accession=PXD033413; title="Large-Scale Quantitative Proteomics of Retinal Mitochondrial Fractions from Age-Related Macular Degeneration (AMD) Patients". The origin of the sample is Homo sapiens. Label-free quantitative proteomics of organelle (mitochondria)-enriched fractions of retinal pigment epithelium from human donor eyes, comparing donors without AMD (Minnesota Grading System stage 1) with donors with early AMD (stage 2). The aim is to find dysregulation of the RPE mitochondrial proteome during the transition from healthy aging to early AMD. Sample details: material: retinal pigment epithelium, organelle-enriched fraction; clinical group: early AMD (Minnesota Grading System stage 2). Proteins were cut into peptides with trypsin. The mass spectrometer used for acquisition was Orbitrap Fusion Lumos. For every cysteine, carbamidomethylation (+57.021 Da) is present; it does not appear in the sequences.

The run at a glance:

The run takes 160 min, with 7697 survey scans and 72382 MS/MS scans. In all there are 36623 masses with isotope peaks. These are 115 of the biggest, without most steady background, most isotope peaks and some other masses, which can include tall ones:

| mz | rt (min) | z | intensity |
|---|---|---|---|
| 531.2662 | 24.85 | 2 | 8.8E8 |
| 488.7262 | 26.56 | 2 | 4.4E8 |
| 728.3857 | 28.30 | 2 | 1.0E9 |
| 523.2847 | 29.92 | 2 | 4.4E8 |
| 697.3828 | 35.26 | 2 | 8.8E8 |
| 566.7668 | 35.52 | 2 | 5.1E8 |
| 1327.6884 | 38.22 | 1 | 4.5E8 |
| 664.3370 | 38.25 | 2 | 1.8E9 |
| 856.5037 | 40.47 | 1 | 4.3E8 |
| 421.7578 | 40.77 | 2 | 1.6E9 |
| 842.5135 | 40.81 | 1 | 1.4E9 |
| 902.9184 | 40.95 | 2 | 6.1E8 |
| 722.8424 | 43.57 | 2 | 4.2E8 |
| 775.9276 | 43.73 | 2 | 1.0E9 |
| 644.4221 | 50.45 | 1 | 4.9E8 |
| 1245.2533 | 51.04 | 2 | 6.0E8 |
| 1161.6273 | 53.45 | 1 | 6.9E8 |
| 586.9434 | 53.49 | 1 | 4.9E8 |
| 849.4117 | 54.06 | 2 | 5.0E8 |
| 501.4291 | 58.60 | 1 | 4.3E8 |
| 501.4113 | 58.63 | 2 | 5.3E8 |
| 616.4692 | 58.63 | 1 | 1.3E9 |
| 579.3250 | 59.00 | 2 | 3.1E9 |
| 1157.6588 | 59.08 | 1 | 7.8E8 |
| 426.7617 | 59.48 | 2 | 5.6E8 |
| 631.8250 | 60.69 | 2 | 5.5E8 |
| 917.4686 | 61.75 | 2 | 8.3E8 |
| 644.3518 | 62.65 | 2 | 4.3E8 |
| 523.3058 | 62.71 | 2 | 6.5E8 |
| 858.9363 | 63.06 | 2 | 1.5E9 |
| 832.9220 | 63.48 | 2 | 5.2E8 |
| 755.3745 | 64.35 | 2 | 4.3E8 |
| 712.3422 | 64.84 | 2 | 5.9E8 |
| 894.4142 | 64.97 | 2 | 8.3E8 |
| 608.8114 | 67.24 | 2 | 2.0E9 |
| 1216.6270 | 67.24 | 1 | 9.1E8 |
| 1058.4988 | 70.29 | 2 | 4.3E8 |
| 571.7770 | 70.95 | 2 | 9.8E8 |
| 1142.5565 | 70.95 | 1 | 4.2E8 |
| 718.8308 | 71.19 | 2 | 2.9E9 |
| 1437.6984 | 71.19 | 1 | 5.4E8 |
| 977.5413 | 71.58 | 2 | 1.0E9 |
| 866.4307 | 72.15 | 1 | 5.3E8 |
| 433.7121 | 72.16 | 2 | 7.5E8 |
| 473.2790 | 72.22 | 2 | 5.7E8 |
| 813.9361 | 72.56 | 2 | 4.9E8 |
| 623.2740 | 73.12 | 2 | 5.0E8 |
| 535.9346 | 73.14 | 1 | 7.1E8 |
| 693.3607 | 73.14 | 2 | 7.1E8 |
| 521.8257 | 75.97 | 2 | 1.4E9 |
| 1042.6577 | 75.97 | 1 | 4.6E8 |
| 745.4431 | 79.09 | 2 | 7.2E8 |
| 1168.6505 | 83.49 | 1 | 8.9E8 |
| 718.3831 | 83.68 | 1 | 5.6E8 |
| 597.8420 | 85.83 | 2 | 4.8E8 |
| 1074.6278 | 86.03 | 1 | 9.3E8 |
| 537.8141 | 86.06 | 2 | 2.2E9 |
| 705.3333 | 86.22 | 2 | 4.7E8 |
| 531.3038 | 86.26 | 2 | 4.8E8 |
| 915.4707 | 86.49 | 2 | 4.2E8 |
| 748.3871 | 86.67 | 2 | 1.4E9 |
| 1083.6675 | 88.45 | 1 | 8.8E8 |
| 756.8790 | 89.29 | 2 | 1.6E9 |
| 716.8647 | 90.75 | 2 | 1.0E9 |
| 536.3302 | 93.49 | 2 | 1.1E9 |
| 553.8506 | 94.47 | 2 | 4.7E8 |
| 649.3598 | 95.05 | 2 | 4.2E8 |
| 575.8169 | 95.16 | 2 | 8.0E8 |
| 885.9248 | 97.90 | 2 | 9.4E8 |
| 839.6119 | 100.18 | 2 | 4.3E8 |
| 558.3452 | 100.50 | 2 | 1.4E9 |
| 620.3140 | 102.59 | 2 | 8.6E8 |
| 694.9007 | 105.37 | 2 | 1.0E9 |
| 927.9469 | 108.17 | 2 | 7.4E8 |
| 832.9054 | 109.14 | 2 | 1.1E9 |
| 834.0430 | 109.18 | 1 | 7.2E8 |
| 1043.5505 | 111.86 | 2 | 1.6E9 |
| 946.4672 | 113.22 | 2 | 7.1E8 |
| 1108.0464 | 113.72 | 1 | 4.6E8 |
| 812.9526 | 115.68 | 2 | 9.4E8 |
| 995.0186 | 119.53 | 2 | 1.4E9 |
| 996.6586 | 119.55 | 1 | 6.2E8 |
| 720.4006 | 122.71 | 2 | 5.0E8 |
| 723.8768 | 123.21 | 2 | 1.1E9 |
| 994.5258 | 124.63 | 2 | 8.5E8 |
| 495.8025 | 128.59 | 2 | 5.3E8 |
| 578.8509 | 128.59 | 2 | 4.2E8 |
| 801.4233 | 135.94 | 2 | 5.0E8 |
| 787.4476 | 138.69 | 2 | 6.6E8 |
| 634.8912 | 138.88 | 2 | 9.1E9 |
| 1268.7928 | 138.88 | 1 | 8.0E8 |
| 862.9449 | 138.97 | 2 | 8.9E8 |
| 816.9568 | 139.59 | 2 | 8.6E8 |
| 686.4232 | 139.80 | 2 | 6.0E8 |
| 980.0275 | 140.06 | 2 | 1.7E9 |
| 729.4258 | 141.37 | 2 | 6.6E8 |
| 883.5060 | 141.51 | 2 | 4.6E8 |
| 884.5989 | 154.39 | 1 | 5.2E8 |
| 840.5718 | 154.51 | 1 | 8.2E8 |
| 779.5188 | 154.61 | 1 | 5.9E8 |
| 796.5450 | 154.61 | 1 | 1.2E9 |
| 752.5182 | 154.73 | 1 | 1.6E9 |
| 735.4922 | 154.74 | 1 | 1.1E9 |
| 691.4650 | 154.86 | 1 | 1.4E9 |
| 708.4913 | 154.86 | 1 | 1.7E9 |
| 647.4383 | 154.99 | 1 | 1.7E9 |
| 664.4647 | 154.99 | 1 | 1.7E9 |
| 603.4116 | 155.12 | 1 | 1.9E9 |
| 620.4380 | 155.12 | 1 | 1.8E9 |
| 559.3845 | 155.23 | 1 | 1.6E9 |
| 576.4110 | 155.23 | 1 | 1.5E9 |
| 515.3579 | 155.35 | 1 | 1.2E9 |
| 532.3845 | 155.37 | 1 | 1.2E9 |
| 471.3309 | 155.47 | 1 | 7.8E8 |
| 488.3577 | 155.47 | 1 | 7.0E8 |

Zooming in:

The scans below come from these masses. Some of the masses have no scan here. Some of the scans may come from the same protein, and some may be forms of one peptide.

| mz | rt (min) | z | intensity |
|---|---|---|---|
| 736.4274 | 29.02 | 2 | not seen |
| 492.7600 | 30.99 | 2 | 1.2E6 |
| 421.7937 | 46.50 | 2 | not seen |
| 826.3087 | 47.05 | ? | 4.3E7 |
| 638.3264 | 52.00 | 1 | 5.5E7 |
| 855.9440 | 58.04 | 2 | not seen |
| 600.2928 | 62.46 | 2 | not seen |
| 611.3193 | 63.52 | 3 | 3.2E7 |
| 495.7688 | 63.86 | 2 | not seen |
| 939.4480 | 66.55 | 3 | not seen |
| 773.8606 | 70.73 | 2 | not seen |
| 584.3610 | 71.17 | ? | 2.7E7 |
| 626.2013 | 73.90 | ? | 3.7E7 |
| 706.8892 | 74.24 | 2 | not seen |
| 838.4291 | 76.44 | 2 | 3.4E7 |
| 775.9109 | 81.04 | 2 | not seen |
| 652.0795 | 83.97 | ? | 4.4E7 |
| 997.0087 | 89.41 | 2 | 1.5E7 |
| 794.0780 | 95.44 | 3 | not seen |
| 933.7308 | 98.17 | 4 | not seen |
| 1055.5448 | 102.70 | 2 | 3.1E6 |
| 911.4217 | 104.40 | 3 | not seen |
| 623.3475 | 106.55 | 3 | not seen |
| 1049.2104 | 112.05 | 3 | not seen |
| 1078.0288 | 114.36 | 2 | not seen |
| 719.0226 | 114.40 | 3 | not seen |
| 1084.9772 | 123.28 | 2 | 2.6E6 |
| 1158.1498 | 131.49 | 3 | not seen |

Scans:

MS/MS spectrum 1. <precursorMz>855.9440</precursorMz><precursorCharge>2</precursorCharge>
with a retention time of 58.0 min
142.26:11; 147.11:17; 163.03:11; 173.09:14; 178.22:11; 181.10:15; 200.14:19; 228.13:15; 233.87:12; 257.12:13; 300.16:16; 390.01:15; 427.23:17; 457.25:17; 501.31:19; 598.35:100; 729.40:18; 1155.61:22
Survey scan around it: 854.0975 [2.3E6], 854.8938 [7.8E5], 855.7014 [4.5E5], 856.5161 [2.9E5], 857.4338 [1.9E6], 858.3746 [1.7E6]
Ions assigned: 147.11 y1, 598.35 y6, 1155.61 y11, 173.09 a2, 200.14 int QV-CO, 228.13 int QV, 257.12 int QQ
Top hit: AEQQVNQLAMPPASVK (fairly confident)

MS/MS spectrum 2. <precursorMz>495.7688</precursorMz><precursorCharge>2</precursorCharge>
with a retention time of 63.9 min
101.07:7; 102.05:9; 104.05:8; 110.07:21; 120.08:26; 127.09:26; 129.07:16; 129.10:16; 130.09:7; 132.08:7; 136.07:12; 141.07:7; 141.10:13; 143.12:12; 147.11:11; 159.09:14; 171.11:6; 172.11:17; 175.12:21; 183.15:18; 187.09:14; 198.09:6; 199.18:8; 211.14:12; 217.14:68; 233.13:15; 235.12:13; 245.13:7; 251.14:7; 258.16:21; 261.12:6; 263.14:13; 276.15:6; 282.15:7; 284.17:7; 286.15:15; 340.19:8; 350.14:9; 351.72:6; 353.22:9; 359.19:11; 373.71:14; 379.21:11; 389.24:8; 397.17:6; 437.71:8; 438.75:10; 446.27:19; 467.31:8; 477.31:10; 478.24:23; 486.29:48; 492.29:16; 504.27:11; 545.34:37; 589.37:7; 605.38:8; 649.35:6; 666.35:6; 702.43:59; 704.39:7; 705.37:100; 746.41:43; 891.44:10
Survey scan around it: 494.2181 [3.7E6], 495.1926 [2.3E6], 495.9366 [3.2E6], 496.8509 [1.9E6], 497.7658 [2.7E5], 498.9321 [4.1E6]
Ions assigned: 147.11 y1, 276.15 y2, 486.29 y4, 649.35 y5, 746.41 y6, 373.71 y6^2, 245.13 b2, 129.10 y1-H2O, 130.09 y1-NH3, 217.14 a2, 340.19 int PLE, 102.05 immonium E, 104.05 immonium M, 136.07 immonium Y
Top hit: MIPYPLEK (confident)
Looks chimeric with: VWCVASLR [z=2] - 175.12 y1, 286.15 b2, 446.27 y4, 545.34 y5, 705.37 y6, 891.44 y7

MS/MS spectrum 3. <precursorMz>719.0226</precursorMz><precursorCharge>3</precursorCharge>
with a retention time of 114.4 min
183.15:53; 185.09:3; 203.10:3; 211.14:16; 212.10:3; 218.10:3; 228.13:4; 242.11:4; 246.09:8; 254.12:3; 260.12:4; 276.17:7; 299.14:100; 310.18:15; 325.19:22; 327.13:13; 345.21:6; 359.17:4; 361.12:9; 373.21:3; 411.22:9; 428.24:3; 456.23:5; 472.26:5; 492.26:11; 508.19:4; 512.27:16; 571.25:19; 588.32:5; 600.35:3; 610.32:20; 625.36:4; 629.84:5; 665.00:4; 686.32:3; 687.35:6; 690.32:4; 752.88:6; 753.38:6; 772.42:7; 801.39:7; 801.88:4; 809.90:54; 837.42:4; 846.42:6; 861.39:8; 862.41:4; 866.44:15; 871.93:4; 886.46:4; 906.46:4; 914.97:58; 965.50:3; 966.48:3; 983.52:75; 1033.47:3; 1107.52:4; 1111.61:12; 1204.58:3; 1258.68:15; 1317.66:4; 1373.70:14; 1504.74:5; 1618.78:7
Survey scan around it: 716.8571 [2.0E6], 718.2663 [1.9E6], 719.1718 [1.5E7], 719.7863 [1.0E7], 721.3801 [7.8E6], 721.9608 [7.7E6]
Ions assigned: 310.18 y2, 411.22 y3, 512.27 y4, 625.36 y5, 772.42 y6, 886.46 y7, 983.52 y8, 492.26 y8^2, 1111.61 y9, 1258.68 y10, 629.84 y10^2, 1373.70 y11, 687.35 y11^2, 1504.74 y12, 752.88 y12^2, 1618.78 y13, 809.90 y13^2, 866.44 y14^2, 914.97 y15^2, 610.32 y15^3, 327.13 b2, 965.50 y8-H2O, 966.48 y8-NH3, 801.39 y13-NH3^2, 906.46 y15-NH3^2, 299.14 a2, 183.15 int PI-CO, 185.09 int TT-H2O, 203.10 int TT, 211.14 int PI, 212.10 int PN, 218.10 int NM-CO, 228.13 int IN, 246.09 int NM, 276.17 int FK, 325.19 int PIN, 359.17 int INM, 361.12 int NMD, 456.23 int PINM, 472.26 int PNFI, 571.25 int PINMD, 753.38 y12^2 iso1
Top hit: YYPINMDFKPNFITTYK (confident)

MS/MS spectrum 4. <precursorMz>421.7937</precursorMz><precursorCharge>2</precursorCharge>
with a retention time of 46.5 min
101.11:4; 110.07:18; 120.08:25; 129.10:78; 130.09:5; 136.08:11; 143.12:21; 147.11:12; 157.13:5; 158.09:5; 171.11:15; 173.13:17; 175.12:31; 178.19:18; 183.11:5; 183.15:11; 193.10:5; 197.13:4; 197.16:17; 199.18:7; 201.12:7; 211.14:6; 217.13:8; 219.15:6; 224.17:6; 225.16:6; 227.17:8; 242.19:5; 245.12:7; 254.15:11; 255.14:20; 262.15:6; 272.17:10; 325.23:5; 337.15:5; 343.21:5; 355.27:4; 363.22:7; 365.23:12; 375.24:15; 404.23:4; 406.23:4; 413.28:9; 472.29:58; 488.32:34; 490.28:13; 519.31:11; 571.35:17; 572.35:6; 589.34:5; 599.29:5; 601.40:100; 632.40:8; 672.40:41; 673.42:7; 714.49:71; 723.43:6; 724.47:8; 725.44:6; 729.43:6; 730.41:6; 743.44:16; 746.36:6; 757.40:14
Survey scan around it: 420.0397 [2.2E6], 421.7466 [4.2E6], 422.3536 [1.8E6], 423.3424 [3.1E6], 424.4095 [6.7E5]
Ions assigned: 175.12 y1, 262.15 y2, 375.24 y3, 488.32 y4, 601.40 y5, 714.49 y6, 242.19 b2, 355.27 b3, 158.09 y1-NH3, 245.12 y2-NH3, 224.17 b2-H2O, 225.16 b2-NH3, 101.11 a1, 413.28 precursor-NH3^2
Top hit: KLLLLSR (confident)

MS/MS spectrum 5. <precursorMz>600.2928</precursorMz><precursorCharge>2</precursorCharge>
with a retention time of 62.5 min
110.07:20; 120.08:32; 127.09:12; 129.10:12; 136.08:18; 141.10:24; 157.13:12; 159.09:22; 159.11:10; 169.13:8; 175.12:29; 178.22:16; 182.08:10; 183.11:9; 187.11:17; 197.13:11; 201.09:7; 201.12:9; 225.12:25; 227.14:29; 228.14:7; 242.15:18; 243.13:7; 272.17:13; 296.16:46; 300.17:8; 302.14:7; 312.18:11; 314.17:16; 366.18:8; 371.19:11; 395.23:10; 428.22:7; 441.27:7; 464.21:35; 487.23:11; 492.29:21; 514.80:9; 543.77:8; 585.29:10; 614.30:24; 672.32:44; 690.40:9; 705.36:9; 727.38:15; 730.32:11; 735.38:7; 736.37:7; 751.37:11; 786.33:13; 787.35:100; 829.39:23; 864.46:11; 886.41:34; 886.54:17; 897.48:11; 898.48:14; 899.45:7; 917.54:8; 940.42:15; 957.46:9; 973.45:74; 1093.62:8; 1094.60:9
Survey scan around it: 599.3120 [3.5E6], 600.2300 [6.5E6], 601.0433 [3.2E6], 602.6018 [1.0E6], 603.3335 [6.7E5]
Ions assigned: 175.12 y1, 312.18 y2, 585.29 y4, 672.32 y5, 787.35 y6, 886.41 y7, 973.45 y8, 487.23 y8^2, 543.77 y9^2, 227.14 b2, 314.17 b3, 296.16 b3-H2O, 395.23 b4-H2O, 159.11 int SV-CO, 183.11 int LS-H2O, 187.11 int SV, 201.12 int LS, 110.07 immonium H, 159.09 immonium W
Top hit: [+42.0106]-ALSVDSSWHR (confident)

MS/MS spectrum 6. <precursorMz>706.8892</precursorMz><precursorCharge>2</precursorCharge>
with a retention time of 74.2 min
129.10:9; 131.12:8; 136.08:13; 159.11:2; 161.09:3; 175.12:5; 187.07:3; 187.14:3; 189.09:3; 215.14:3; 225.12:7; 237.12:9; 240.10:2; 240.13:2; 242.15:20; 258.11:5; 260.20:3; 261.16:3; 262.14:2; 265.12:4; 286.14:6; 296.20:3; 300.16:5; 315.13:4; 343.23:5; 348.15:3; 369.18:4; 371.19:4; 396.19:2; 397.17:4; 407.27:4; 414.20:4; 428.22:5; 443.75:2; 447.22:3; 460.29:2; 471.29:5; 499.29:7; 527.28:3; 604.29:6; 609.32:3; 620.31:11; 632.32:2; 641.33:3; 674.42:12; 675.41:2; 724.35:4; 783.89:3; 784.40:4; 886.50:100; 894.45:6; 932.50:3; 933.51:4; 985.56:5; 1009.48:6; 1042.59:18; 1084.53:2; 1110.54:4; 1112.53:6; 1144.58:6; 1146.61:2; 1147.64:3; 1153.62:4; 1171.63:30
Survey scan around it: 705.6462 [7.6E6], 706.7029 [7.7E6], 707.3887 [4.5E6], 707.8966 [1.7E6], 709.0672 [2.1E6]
Ions assigned: 175.12 y1, 460.29 y4, 674.42 y6, 886.50 y8, 443.75 y8^2, 985.56 y9, 1042.59 y10, 1171.63 y11, 242.15 b2, 371.19 b3, 428.22 b4, 527.28 b5, 1153.62 y11-H2O, 641.33 y12-H2O^2, 225.12 b2-NH3, 499.29 a5, 187.07 int EG, 187.14 int TI-CO, 215.14 int TI, 240.10 int QE-H2O, 258.11 int QE, 286.14 int EGV, 315.13 int QEG, 369.18 int GVPD, 414.20 int QEGV
Top hit: LQEGVPDTIATLR (confident)

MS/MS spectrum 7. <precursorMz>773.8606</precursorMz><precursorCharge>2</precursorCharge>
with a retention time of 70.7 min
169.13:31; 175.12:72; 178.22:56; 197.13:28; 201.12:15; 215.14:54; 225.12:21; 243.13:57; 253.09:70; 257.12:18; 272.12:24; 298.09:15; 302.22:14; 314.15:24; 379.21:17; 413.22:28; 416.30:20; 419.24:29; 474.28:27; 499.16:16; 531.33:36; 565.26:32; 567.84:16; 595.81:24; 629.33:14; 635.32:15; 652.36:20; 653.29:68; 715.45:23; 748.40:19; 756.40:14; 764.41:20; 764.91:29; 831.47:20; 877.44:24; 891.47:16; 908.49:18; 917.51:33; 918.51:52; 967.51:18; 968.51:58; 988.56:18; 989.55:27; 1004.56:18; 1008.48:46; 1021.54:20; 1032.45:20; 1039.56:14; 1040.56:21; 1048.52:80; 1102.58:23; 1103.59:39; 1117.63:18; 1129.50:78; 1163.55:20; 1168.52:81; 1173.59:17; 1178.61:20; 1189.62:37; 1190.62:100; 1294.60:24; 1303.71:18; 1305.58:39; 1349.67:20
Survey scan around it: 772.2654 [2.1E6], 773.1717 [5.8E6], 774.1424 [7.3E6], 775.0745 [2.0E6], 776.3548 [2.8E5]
Ions assigned: 175.12 y1, 419.24 y3, 635.32 y5, 748.40 y6, 877.44 y7, 1008.48 y8, 1168.52 y9, 1305.58 y10, 653.29 y10^2, 379.21 b3, 225.12 b2-NH3
Top hit: LQHCMELTDLMR (confident)
Looks chimeric with: GAQGVILVYDVTRR [z=2] - 257.12 b3, 314.15 b4, 413.22 b5, 531.33 y4, 908.49 y7

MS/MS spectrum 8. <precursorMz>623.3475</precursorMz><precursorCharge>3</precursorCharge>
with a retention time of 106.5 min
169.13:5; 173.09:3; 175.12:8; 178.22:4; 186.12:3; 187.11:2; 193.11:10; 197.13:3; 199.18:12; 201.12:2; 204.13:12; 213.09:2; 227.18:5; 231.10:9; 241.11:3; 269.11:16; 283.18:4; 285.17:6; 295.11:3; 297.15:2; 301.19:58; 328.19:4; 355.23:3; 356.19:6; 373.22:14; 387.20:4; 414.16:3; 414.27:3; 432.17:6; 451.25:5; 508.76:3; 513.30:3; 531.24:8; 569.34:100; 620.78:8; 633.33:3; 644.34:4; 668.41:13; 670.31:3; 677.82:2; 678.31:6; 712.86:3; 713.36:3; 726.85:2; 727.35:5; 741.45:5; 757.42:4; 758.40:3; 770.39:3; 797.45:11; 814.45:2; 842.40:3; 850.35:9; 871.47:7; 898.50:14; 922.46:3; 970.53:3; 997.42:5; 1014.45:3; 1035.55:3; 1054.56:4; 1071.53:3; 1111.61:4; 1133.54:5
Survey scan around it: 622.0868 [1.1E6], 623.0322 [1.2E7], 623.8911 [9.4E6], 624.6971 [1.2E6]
Ions assigned: 175.12 y1, 373.22 y3, 569.34 y5, 285.17 y5^2, 668.41 y6, 797.45 y7, 898.50 y8, 1111.61 y11, 227.18 b2, 355.23 b3, 513.30 b5, 644.34 b6, 757.42 b7, 814.45 b8, 871.47 b9, 970.53 b10, 356.19 y3-NH3, 1054.56 b11-NH3, 199.18 a2, 169.13 int VP-CO, 197.13 int VP, 201.12 int VT, 213.09 int TE-H2O, 231.10 int TE
Top hit: LIQSAMLGGVTEVPVPTR (confident)
Looks chimeric with: HMYVFGDFKDVLIPGK [z=3] - 204.13 y2, 269.11 b2, 301.19 y3, 414.27 y4, 432.17 b3, 741.45 y7, 850.35 b7, 997.42 b8

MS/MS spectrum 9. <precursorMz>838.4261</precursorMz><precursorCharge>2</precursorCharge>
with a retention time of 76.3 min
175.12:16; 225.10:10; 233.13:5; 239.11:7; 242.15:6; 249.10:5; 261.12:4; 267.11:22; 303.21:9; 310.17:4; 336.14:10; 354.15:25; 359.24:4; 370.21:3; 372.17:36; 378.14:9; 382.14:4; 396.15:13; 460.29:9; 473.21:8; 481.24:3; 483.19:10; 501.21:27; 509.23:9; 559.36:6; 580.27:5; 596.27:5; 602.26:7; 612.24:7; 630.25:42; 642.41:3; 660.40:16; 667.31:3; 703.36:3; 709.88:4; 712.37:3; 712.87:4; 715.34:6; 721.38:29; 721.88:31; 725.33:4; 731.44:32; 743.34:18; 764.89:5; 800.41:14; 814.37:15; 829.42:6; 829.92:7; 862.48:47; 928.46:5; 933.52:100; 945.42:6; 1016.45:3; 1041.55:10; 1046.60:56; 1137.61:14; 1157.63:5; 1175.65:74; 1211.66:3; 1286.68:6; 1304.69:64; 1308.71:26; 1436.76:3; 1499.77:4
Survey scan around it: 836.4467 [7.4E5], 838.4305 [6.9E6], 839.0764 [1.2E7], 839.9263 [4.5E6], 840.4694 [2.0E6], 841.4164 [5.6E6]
Ions assigned: 175.12 y1, 359.24 y3, 460.29 y4, 559.36 y5, 660.40 y6, 731.44 y7, 862.48 y8, 933.52 y9, 1046.60 y10, 1175.65 y11, 1304.69 y12, 721.38 y13^2, 764.89 y14^2, 372.17 b3, 501.21 b4, 630.25 b5, 743.34 b6, 814.37 b7, 945.42 b8, 473.21 b8^2, 1016.45 b9, 1157.63 y11-H2O, 1286.68 y12-H2O, 712.37 y13-H2O^2, 354.15 b3-H2O, 612.24 b5-H2O, 725.33 b6-H2O, 602.26 a5, 715.34 a6, 829.42 precursor-H2O^2, 829.92 precursor-NH3^2, 225.10 int SH, 239.11 int HE-CO, 249.10 int HE-H2O, 267.11 int HE, 378.14 int HEE-H2O, 396.15 int HEE, 509.23 int HEEI, 712.87 y13-H2O^2 iso1, 721.88 y13^2 iso1
Top hit: FSHEEIAMATVTALR (confident)

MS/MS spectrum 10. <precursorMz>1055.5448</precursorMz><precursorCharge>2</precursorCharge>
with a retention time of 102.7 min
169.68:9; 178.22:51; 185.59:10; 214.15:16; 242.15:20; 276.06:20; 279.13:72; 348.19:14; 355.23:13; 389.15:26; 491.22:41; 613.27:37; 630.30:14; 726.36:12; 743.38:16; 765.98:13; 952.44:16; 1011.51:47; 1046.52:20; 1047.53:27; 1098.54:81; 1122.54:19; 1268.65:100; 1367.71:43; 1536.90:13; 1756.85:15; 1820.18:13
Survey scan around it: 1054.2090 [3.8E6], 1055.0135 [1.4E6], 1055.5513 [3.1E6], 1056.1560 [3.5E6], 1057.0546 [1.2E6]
Ions assigned: 1011.51 y9, 1098.54 y10, 1268.65 y12, 1367.71 y13, 242.15 b2, 355.23 b3, 630.30 b5, 743.38 b6, 613.27 b5-NH3, 726.36 b6-NH3, 214.15 a2, 276.06 int CD, 389.15 int LCD
Top hit: QLLCDLVGISPSSEHDVLK (fairly confident)

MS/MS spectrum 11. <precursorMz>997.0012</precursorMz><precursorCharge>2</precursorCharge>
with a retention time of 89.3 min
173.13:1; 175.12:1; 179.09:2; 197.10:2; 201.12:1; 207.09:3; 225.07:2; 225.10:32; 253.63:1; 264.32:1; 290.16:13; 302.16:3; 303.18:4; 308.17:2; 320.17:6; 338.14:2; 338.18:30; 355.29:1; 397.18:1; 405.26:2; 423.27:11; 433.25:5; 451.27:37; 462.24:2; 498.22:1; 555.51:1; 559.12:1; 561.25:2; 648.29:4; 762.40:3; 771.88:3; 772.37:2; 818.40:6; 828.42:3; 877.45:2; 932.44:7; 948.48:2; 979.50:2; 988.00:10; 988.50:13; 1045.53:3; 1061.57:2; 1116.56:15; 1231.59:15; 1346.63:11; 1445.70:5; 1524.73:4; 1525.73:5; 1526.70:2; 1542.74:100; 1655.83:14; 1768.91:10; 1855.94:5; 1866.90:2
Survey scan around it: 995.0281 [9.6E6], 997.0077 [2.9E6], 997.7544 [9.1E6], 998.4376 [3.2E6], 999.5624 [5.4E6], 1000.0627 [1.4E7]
Ions assigned: 175.12 y1, 303.18 y2, 561.25 y4, 648.29 y5, 818.40 y7, 932.44 y8, 1045.53 y9, 1116.56 y10, 1231.59 y11, 1346.63 y12, 1445.70 y13, 1542.74 y14, 771.88 y14^2, 1655.83 y15, 828.42 y15^2, 1768.91 y16, 1855.94 y17, 225.10 b2, 338.18 b3, 451.27 b4, 762.40 b7, 877.45 b8, 948.48 b9, 1061.57 b10, 1524.73 y14-H2O, 1525.73 y14-NH3, 207.09 b2-H2O, 320.17 b3-H2O, 433.25 b4-H2O, 197.10 a2, 423.27 a4, 988.00 precursor-H2O^2, 988.50 precursor-NH3^2, 201.12 int SL
Top hit: HSLLPVDDAINGLSEEQR (confident)

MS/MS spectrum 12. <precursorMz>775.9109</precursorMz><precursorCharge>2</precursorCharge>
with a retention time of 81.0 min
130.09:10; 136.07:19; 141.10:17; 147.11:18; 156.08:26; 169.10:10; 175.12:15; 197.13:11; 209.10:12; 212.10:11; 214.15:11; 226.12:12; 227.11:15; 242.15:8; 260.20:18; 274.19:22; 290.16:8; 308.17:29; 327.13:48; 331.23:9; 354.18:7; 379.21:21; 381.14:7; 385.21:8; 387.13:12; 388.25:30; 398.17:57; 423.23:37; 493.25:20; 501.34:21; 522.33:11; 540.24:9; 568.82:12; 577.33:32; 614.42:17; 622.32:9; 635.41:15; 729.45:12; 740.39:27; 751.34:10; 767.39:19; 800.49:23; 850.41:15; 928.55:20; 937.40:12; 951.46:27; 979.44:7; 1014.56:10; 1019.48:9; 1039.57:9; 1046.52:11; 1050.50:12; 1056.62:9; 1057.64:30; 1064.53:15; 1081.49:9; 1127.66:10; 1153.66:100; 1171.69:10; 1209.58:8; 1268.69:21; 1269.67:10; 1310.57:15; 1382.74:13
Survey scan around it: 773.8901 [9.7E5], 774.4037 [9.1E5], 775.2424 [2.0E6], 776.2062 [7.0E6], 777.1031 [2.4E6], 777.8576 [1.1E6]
Ions assigned: 147.11 y1, 260.20 y2, 331.23 y3, 388.25 y4, 501.34 y5, 614.42 y6, 729.45 y7, 800.49 y8, 928.55 y9, 1153.66 y11, 577.33 y11^2, 1268.69 y12, 1382.74 y13, 740.39 y14^2, 169.10 b2, 398.17 b4, 751.34 b7, 937.40 b9, 130.09 y1-NH3, 1039.57 y10-NH3, 568.82 y11-NH3^2, 381.14 b4-NH3, 141.10 a2, 212.10 int PN, 226.12 int PQ, 242.15 int LGA, 327.13 int PND, 354.18 int PQQ, 540.24 int PQQAD
Top hit: APNDPQQADILGALK (confident)

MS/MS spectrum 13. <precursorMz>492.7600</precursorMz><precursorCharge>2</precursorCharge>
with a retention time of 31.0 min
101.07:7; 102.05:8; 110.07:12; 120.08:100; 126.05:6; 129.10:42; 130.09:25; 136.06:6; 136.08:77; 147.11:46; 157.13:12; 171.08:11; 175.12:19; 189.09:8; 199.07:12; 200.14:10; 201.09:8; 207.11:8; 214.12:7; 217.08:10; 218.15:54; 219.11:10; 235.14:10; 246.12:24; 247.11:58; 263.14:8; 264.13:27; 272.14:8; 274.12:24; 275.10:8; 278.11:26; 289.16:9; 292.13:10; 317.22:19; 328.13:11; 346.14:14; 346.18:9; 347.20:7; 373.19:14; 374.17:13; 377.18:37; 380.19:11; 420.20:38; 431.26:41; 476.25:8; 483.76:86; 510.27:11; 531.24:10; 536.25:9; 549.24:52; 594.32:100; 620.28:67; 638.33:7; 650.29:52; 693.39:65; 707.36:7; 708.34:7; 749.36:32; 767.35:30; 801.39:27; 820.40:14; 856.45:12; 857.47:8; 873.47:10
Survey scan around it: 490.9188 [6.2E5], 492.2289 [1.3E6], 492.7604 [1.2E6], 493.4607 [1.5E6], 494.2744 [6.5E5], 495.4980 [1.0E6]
Ions assigned: 147.11 y1, 218.15 y2, 317.22 y3, 431.26 y4, 594.32 y5, 693.39 y6, 347.20 y6^2, 856.45 y7, 292.13 b2, 129.10 y1-H2O, 130.09 y1-NH3, 200.14 y2-H2O, 274.12 b2-H2O, 275.10 b2-NH3, 373.19 b3-H2O, 374.17 b3-NH3, 536.25 b4-H2O, 650.29 b5-H2O, 749.36 b6-H2O, 820.40 b7-H2O, 101.07 a1, 264.13 a2, 483.76 precursor-H2O^2, 214.12 int NV, 235.14 int YV-CO, 263.14 int YV, 278.11 int YN, 377.18 int VYN, 476.25 int VYNV, 136.08 immonium Y
Top hit: QYVYNVAK (confident)
Looks chimeric with: ESFAEMNR [z=2] - 175.12 y1, 217.08 b2, 289.16 y2, 420.20 y3, 549.24 y4, 620.28 y5, 767.35 y6

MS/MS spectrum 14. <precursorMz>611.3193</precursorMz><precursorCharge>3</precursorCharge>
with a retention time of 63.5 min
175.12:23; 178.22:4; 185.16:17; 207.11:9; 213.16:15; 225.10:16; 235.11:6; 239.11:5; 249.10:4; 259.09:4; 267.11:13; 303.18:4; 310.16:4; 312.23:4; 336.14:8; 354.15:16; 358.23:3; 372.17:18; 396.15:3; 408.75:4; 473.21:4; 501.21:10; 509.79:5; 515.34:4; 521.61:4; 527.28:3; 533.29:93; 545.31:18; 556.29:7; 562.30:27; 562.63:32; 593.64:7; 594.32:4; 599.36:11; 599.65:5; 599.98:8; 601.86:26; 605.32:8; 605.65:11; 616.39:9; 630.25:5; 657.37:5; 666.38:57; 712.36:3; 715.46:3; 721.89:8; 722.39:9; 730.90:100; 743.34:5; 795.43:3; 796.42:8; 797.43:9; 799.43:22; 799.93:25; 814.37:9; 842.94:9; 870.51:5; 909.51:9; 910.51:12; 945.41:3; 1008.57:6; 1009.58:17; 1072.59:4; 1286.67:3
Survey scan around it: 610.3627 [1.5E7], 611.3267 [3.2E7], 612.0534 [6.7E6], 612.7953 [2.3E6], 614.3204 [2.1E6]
Compared with scan 9, the neutral mass is about 156.10 Da heavier. Recurring here: that scan's b3, b4, b5, b6, b7, b8, b8^2 and y1. Moved by the same mass, divided by the ion's charge: scan 9's y3 to 515.34 (y4 here), y4 to 616.39 (y5 here), y5 to 715.46 (y6 here), y13^2 to 799.43 (y14^2 here), y14^2 to 842.94 (y15^2 here).
Ions assigned: 175.12 y1, 515.34 y4, 616.39 y5, 715.46 y6, 358.23 y6^2, 408.75 y7^2, 509.79 y9^2, 545.31 y10^2, 601.86 y11^2, 666.38 y12^2, 730.90 y13^2, 799.43 y14^2, 533.29 y14^3, 842.94 y15^2, 562.30 y15^3, 235.11 b2, 372.17 b3, 501.21 b4, 630.25 b5, 743.34 b6, 814.37 b7, 945.41 b8, 473.21 b8^2, 599.36 y5-NH3, 870.51 y8-NH3, 1072.59 y10-NH3, 657.37 y12-H2O^2, 721.89 y13-H2O^2, 354.15 b3-H2O, 207.11 a2, 605.32 precursor-H2O^3, 225.10 int SH, 239.11 int HE-CO, 249.10 int HE-H2O, 259.09 int EE, 267.11 int HE, 396.15 int HEE, 562.63 y15^3 iso1, 605.65 precursor-H2O^3 iso1, 722.39 y13-H2O^2 iso1
Top hit: FSHEEIAMATVTALRR (confident)

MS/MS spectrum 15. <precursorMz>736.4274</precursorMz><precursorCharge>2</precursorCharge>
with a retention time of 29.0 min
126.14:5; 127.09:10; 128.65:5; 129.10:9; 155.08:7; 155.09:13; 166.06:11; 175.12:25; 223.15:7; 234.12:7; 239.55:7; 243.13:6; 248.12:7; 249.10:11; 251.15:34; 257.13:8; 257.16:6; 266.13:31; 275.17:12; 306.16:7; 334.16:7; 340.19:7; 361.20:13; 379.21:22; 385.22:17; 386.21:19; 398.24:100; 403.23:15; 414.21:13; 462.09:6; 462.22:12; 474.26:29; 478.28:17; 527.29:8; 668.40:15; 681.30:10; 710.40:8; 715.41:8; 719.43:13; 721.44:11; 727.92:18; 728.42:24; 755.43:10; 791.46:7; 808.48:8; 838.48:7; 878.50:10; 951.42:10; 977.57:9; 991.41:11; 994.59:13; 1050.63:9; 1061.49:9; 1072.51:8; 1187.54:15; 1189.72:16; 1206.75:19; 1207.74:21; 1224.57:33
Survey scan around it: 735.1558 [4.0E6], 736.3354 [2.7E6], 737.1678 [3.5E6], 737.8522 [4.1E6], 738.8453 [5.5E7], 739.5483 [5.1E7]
Ions assigned: 175.12 y1, 721.44 y6, 808.48 y7, 994.59 y9, 1206.75 y11, 266.13 b2, 379.21 b3, 478.28 b4, 257.16 y2-NH3, 791.46 y7-NH3, 878.50 y8-NH3, 977.57 y9-NH3, 1189.72 y11-NH3, 248.12 b2-H2O, 249.10 b2-NH3, 361.20 b3-H2O, 727.92 precursor-NH3^2, 1207.74 y11 iso1
Top hit: HQLVVSSPPRPVR (confident)

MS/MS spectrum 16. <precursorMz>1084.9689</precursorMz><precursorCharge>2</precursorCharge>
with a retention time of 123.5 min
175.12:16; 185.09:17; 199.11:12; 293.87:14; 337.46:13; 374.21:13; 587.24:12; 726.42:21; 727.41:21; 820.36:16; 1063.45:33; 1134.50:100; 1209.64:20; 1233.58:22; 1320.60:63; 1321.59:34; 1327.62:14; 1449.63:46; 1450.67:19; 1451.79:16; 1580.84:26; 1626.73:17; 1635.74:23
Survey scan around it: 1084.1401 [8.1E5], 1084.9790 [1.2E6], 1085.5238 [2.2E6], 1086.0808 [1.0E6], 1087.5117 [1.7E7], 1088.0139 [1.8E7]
Ions assigned: 175.12 y1, 374.21 y3, 820.36 y6, 1063.45 y8, 1134.50 y9, 1233.58 y10, 1320.60 y11, 1449.63 y12, 1635.74 y13, 185.09 int PS, 587.24 int PSSWE
Top hit: FDPSSWESVANEEMWQAR (confident)

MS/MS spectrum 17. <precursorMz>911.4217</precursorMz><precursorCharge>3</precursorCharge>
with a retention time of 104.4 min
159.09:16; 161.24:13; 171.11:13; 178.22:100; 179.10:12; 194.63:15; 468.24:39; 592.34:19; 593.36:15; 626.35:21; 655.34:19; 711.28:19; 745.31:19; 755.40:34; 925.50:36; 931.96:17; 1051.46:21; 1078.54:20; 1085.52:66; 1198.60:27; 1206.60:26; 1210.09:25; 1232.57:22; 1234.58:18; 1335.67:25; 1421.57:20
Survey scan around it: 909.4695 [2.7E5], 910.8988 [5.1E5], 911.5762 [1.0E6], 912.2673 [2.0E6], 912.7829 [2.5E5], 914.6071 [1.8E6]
Ions assigned: 468.24 y4, 755.40 y7, 925.50 y9, 1085.52 y10, 1198.60 y11, 1421.57 b12, 711.28 b12^2
Top hit: ADQELM[+15.9949]TYSHDNIICGITSVSFSK (fairly confident)

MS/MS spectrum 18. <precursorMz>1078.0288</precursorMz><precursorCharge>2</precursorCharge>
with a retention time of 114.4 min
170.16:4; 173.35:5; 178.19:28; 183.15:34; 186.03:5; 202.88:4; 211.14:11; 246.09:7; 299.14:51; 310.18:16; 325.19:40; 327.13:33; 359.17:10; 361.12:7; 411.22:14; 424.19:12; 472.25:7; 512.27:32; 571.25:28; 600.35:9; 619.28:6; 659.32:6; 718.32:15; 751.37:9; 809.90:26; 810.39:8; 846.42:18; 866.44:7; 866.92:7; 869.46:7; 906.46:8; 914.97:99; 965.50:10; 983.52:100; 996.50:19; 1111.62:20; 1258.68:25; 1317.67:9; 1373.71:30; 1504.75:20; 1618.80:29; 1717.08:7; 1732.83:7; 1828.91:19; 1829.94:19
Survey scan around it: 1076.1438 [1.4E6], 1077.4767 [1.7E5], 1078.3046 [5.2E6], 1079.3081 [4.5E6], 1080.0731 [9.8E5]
The same neutral mass as scan 3, at another charge and at about the same time. The peaks in common include scan 3's y9, y10, y11, y12, y13, y13^2, y14^2 and y15^2.
Ions assigned: 310.18 y2, 411.22 y3, 512.27 y4, 983.52 y8, 1111.62 y9, 1258.68 y10, 1373.71 y11, 1504.75 y12, 1618.80 y13, 809.90 y13^2, 866.44 y14^2, 914.97 y15^2, 996.50 y16^2, 327.13 b2, 424.19 b3, 965.50 y8-H2O, 906.46 y15-NH3^2, 299.14 a2, 183.15 int PI-CO, 211.14 int PI, 246.09 int NM, 325.19 int PIN, 359.17 int PNF, 361.12 int NMD, 472.25 int PNFI, 571.25 int PINMD, 718.32 int PINMDF
Top hit: YYPINMDFKPNFITTYK (confident)

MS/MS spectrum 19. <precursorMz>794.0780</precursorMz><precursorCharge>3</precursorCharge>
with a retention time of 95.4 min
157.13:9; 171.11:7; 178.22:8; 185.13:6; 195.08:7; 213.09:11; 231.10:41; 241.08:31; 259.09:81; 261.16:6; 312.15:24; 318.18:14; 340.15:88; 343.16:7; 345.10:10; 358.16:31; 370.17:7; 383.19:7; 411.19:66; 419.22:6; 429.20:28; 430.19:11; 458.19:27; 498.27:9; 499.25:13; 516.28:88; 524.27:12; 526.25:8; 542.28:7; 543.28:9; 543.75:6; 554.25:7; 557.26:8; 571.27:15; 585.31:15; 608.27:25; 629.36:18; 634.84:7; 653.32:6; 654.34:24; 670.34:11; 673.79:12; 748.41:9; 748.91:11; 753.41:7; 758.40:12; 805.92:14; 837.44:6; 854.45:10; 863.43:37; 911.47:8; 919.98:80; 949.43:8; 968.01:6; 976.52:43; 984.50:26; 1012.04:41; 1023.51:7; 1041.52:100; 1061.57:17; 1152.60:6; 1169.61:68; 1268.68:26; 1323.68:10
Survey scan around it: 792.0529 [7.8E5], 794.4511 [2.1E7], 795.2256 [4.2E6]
Ions assigned: 261.16 y2, 318.18 y3, 419.22 y4, 516.28 y5, 629.36 y6, 758.40 y7, 984.50 y9, 1041.52 y10, 1169.61 y11, 585.31 y11^2, 1268.68 y12, 634.84 y12^2, 748.41 y14^2, 805.92 y15^2, 863.43 y16^2, 919.98 y17^2, 976.52 y18^2, 1012.04 y19^2, 1061.57 y20^2, 259.09 b2, 358.16 b3, 429.20 b4, 542.28 b5, 498.27 y5-H2O, 499.25 y5-NH3, 1023.51 y10-H2O, 1152.60 y11-NH3, 911.47 y17-NH3^2, 968.01 y18-NH3^2, 241.08 b2-H2O, 340.15 b3-H2O, 411.19 b4-H2O, 524.27 b5-H2O, 231.10 a2, 157.13 int AI-CO, 171.11 int VA, 185.13 int AI, 343.16 int DNL, 345.10 int DDN, 370.17 int PTGN, 458.19 int LDDN, 748.91 y14^2 iso1
Top hit: EEVAILDDNLVKGPEELPTGNK (confident)

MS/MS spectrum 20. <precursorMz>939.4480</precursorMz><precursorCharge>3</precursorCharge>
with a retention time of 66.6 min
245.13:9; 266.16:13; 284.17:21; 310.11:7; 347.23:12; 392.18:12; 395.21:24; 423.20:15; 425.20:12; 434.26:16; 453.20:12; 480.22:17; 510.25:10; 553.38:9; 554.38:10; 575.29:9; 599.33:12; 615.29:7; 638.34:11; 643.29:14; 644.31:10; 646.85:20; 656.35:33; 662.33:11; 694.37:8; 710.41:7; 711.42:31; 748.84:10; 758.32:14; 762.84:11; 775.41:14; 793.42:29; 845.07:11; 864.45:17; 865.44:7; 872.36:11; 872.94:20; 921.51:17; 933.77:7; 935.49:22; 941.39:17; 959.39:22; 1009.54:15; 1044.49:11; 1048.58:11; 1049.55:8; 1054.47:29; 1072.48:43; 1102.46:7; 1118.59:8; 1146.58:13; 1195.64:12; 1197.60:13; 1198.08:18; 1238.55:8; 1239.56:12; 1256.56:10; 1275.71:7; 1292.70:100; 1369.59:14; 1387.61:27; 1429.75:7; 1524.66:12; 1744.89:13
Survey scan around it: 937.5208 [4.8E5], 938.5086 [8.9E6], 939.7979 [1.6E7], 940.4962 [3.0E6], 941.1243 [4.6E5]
Ions assigned: 284.17 y2, 599.33 y5, 656.35 y6, 793.42 y7, 864.45 y8, 935.49 y9, 1048.58 y10, 1195.64 y11, 1292.70 y12, 646.85 y12^2, 1429.75 y13, 1744.89 y16, 872.94 y16^2, 1197.60 y22^2, 423.20 b4, 480.22 b5, 643.29 b6, 758.32 b7, 872.36 b8, 959.39 b9, 1072.48 b10, 1256.56 b12, 1387.61 b13, 1524.66 b14, 762.84 b14^2, 266.16 y2-H2O, 638.34 y12-NH3^2, 941.39 b9-H2O, 1054.47 b10-H2O, 1238.55 b12-H2O, 1369.59 b13-H2O, 395.21 a4, 615.29 a6, 1044.49 a10, 933.77 precursor-NH3^3, 245.13 int PF, 453.20 int PSMH, 1239.56 b12-H2O iso1
Top hit: LGDHGYDNSLPSMHPFLAAHGPAFHK (confident)

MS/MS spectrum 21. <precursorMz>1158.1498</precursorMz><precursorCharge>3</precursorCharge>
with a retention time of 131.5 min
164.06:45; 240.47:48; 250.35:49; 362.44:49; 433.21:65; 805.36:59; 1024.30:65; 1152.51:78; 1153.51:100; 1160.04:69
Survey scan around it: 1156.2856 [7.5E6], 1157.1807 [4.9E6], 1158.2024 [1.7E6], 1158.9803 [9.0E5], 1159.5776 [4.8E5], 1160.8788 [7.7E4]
Ions assigned: 433.21 y4, 805.36 y6, 1152.51 y9, 1153.51 y9 iso1
Top hit: EKLDGLYECILCACCSTSCPSYWWNGDK (tentative)

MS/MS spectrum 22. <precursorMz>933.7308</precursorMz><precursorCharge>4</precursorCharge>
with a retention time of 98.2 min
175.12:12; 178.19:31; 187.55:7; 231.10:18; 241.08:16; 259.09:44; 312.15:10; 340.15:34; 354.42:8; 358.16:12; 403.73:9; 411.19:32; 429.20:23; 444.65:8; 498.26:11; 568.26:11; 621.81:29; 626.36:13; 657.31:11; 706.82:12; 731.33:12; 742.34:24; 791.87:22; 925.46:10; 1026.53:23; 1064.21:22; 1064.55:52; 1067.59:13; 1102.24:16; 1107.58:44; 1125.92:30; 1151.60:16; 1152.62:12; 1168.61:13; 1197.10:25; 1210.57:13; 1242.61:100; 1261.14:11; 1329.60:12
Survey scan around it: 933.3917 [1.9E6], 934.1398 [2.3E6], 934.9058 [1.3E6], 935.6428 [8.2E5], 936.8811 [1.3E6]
Relative to scan 19, the neutral mass is about 1351.68 Da heavier. The peaks in common include that scan's b2, b3 and b4. Moved by the same mass, divided by the ion's charge: scan 19's y11^2 to 1261.14 (y23^2 here).
Ions assigned: 175.12 y1, 731.33 y6, 1242.61 y11, 621.81 y11^2, 1168.61 y21^2, 1197.10 y22^2, 1261.14 y23^2, 1026.53 y28^3, 1064.21 y29^3, 259.09 b2, 358.16 b3, 429.20 b4, 925.46 y17-H2O^2, 241.08 b2-H2O, 340.15 b3-H2O, 411.19 b4-H2O, 231.10 a2, 498.26 int PTGNK, 626.36 int PTGNKK, 1064.55 y29^3 iso1
Top hit: EEVAILDDNLVKGPEELPTGNKKPPGFLPTNEDR (fairly confident)

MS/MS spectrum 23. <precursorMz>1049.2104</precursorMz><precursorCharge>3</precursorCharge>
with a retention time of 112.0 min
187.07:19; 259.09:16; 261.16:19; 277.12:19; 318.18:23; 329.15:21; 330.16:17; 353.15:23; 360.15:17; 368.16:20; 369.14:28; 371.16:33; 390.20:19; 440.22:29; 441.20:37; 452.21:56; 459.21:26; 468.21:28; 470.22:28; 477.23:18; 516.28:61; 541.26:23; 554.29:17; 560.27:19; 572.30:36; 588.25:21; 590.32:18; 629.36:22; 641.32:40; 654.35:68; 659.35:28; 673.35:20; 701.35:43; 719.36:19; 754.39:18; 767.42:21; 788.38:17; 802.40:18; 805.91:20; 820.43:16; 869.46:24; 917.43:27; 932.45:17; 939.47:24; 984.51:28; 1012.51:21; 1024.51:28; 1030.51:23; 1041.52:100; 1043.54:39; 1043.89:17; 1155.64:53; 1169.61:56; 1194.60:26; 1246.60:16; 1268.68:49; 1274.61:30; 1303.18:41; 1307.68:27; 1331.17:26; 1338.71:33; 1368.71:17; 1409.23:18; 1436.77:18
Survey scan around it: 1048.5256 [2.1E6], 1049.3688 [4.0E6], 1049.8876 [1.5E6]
Relative to scan 19, this peptide measures about 765.40 Da heavier. Recurring here: that scan's y3, y5, y6, y9, y10, y11, y12 and y15^2. Moved by the same mass: that scan's b2 to 1024.51 (b10 here), b4 to 1194.60 (b12 here), b5 to 1307.68 (b13 here).
Ions assigned: 261.16 y2, 318.18 y3, 516.28 y5, 629.36 y6, 984.51 y9, 1041.52 y10, 1169.61 y11, 1268.68 y12, 805.91 y15^2, 1303.18 y24^2, 1338.71 y25^2, 371.16 b4, 470.22 b5, 541.26 b6, 1024.51 b10, 1194.60 b12, 1307.68 b13, 654.35 b13^2, 939.47 b18^2, 353.15 b4-H2O, 452.21 b5-H2O, 1043.54 precursor-NH3^3
Top hit: [-17.0265]-QTASVAPKEEVAILDDNLVKGPEELPTGNK (confident)

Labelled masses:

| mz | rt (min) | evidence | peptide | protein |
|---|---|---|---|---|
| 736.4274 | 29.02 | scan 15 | HQLVVSSPPRPVR | POMT1 |
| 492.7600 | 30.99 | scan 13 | QYVYNVAK | IVD |
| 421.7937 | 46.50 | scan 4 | KLLLLSR | TLCD2 |
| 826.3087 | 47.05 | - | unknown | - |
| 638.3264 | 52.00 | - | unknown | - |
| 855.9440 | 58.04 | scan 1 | AEQQVNQLAMPPASVK | SPNS2 |
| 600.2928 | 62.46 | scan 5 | [+42.0106]-ALSVDSSWHR | ATP10B |
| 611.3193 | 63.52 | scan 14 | FSHEEIAMATVTALRR | ALDOA |
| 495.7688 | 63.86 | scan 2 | MIPYPLEK | ST7 (or a close relative) |
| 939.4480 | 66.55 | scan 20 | LGDHGYDNSLPSMHPFLAAHGPAFHK | ENPP4 |
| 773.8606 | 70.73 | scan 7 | LQHCMELTDLMR | RMND1 |
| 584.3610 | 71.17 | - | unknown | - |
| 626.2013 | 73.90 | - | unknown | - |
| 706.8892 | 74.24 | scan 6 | LQEGVPDTIATLR | ATP10B |
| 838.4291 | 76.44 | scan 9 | FSHEEIAMATVTALR | ALDOA |
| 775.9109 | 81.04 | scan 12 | APNDPQQADILGALK | TMEM260 |
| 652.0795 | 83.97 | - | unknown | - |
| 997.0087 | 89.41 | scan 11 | HSLLPVDDAINGLSEEQR | IVD |
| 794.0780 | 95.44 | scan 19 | EEVAILDDNLVKGPEELPTGNK | SLC5A5 |
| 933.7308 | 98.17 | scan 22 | EEVAILDDNLVKGPEELPTGNKKPPGFLPTNEDR | SLC5A5 |
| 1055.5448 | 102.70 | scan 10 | QLLCDLVGISPSSEHDVLK | AASS |
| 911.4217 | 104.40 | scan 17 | ADQELM[+15.9949]TYSHDNIICGITSVSFSK | GNB1 |
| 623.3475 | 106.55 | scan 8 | LIQSAMLGGVTEVPVPTR | SLC4A5 |
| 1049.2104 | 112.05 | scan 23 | [-17.0265]-QTASVAPKEEVAILDDNLVKGPEELPTGNK | SLC5A5 |
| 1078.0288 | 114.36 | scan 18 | YYPINMDFKPNFITTYK | SLC4A5 |
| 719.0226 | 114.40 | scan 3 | YYPINMDFKPNFITTYK | SLC4A5 |
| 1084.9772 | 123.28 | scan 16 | FDPSSWESVANEEMWQAR | TMEM260 |
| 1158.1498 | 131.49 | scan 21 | EKLDGLYECILCACCSTSCPSYWWNGDK (uncertain) | SDHB, if the peptide is right |

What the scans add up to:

- Scans 3, 8 and 18: 2 peptides of Electrogenic sodium bicarbonate cotransporter 4 (SLC4A5, Q9BY07). These scans cover residues 325-342 and 662-678 of its 1137 residues.
- Scans 5 and 6: 2 peptides of Phospholipid-transporting ATPase VB (ATP10B, O94823). These scans cover residues 2-11 and 893-905 of its 1461 residues.
- Scans 9 and 14: 2 peptides of Fructose-bisphosphate aldolase A (ALDOA, P04075). These scans cover residues 244-259 of its 364 residues.
- Scans 11 and 13: 2 peptides of Isovaleryl-CoA dehydrogenase, mitochondrial (IVD, P26440). These scans cover residues 33-50 and 341-348 of its 426 residues.
- Scans 12 and 16: 2 peptides of Protein O-mannosyl-transferase TMEM260 (TMEM260, Q9NX78). These scans cover residues 576-593 and 678-692 of its 707 residues.
- Scans 19, 22 and 23: 3 peptides of Sodium/iodide cotransporter (SLC5A5, Q92911). These scans cover residues 570-611 of its 643 residues.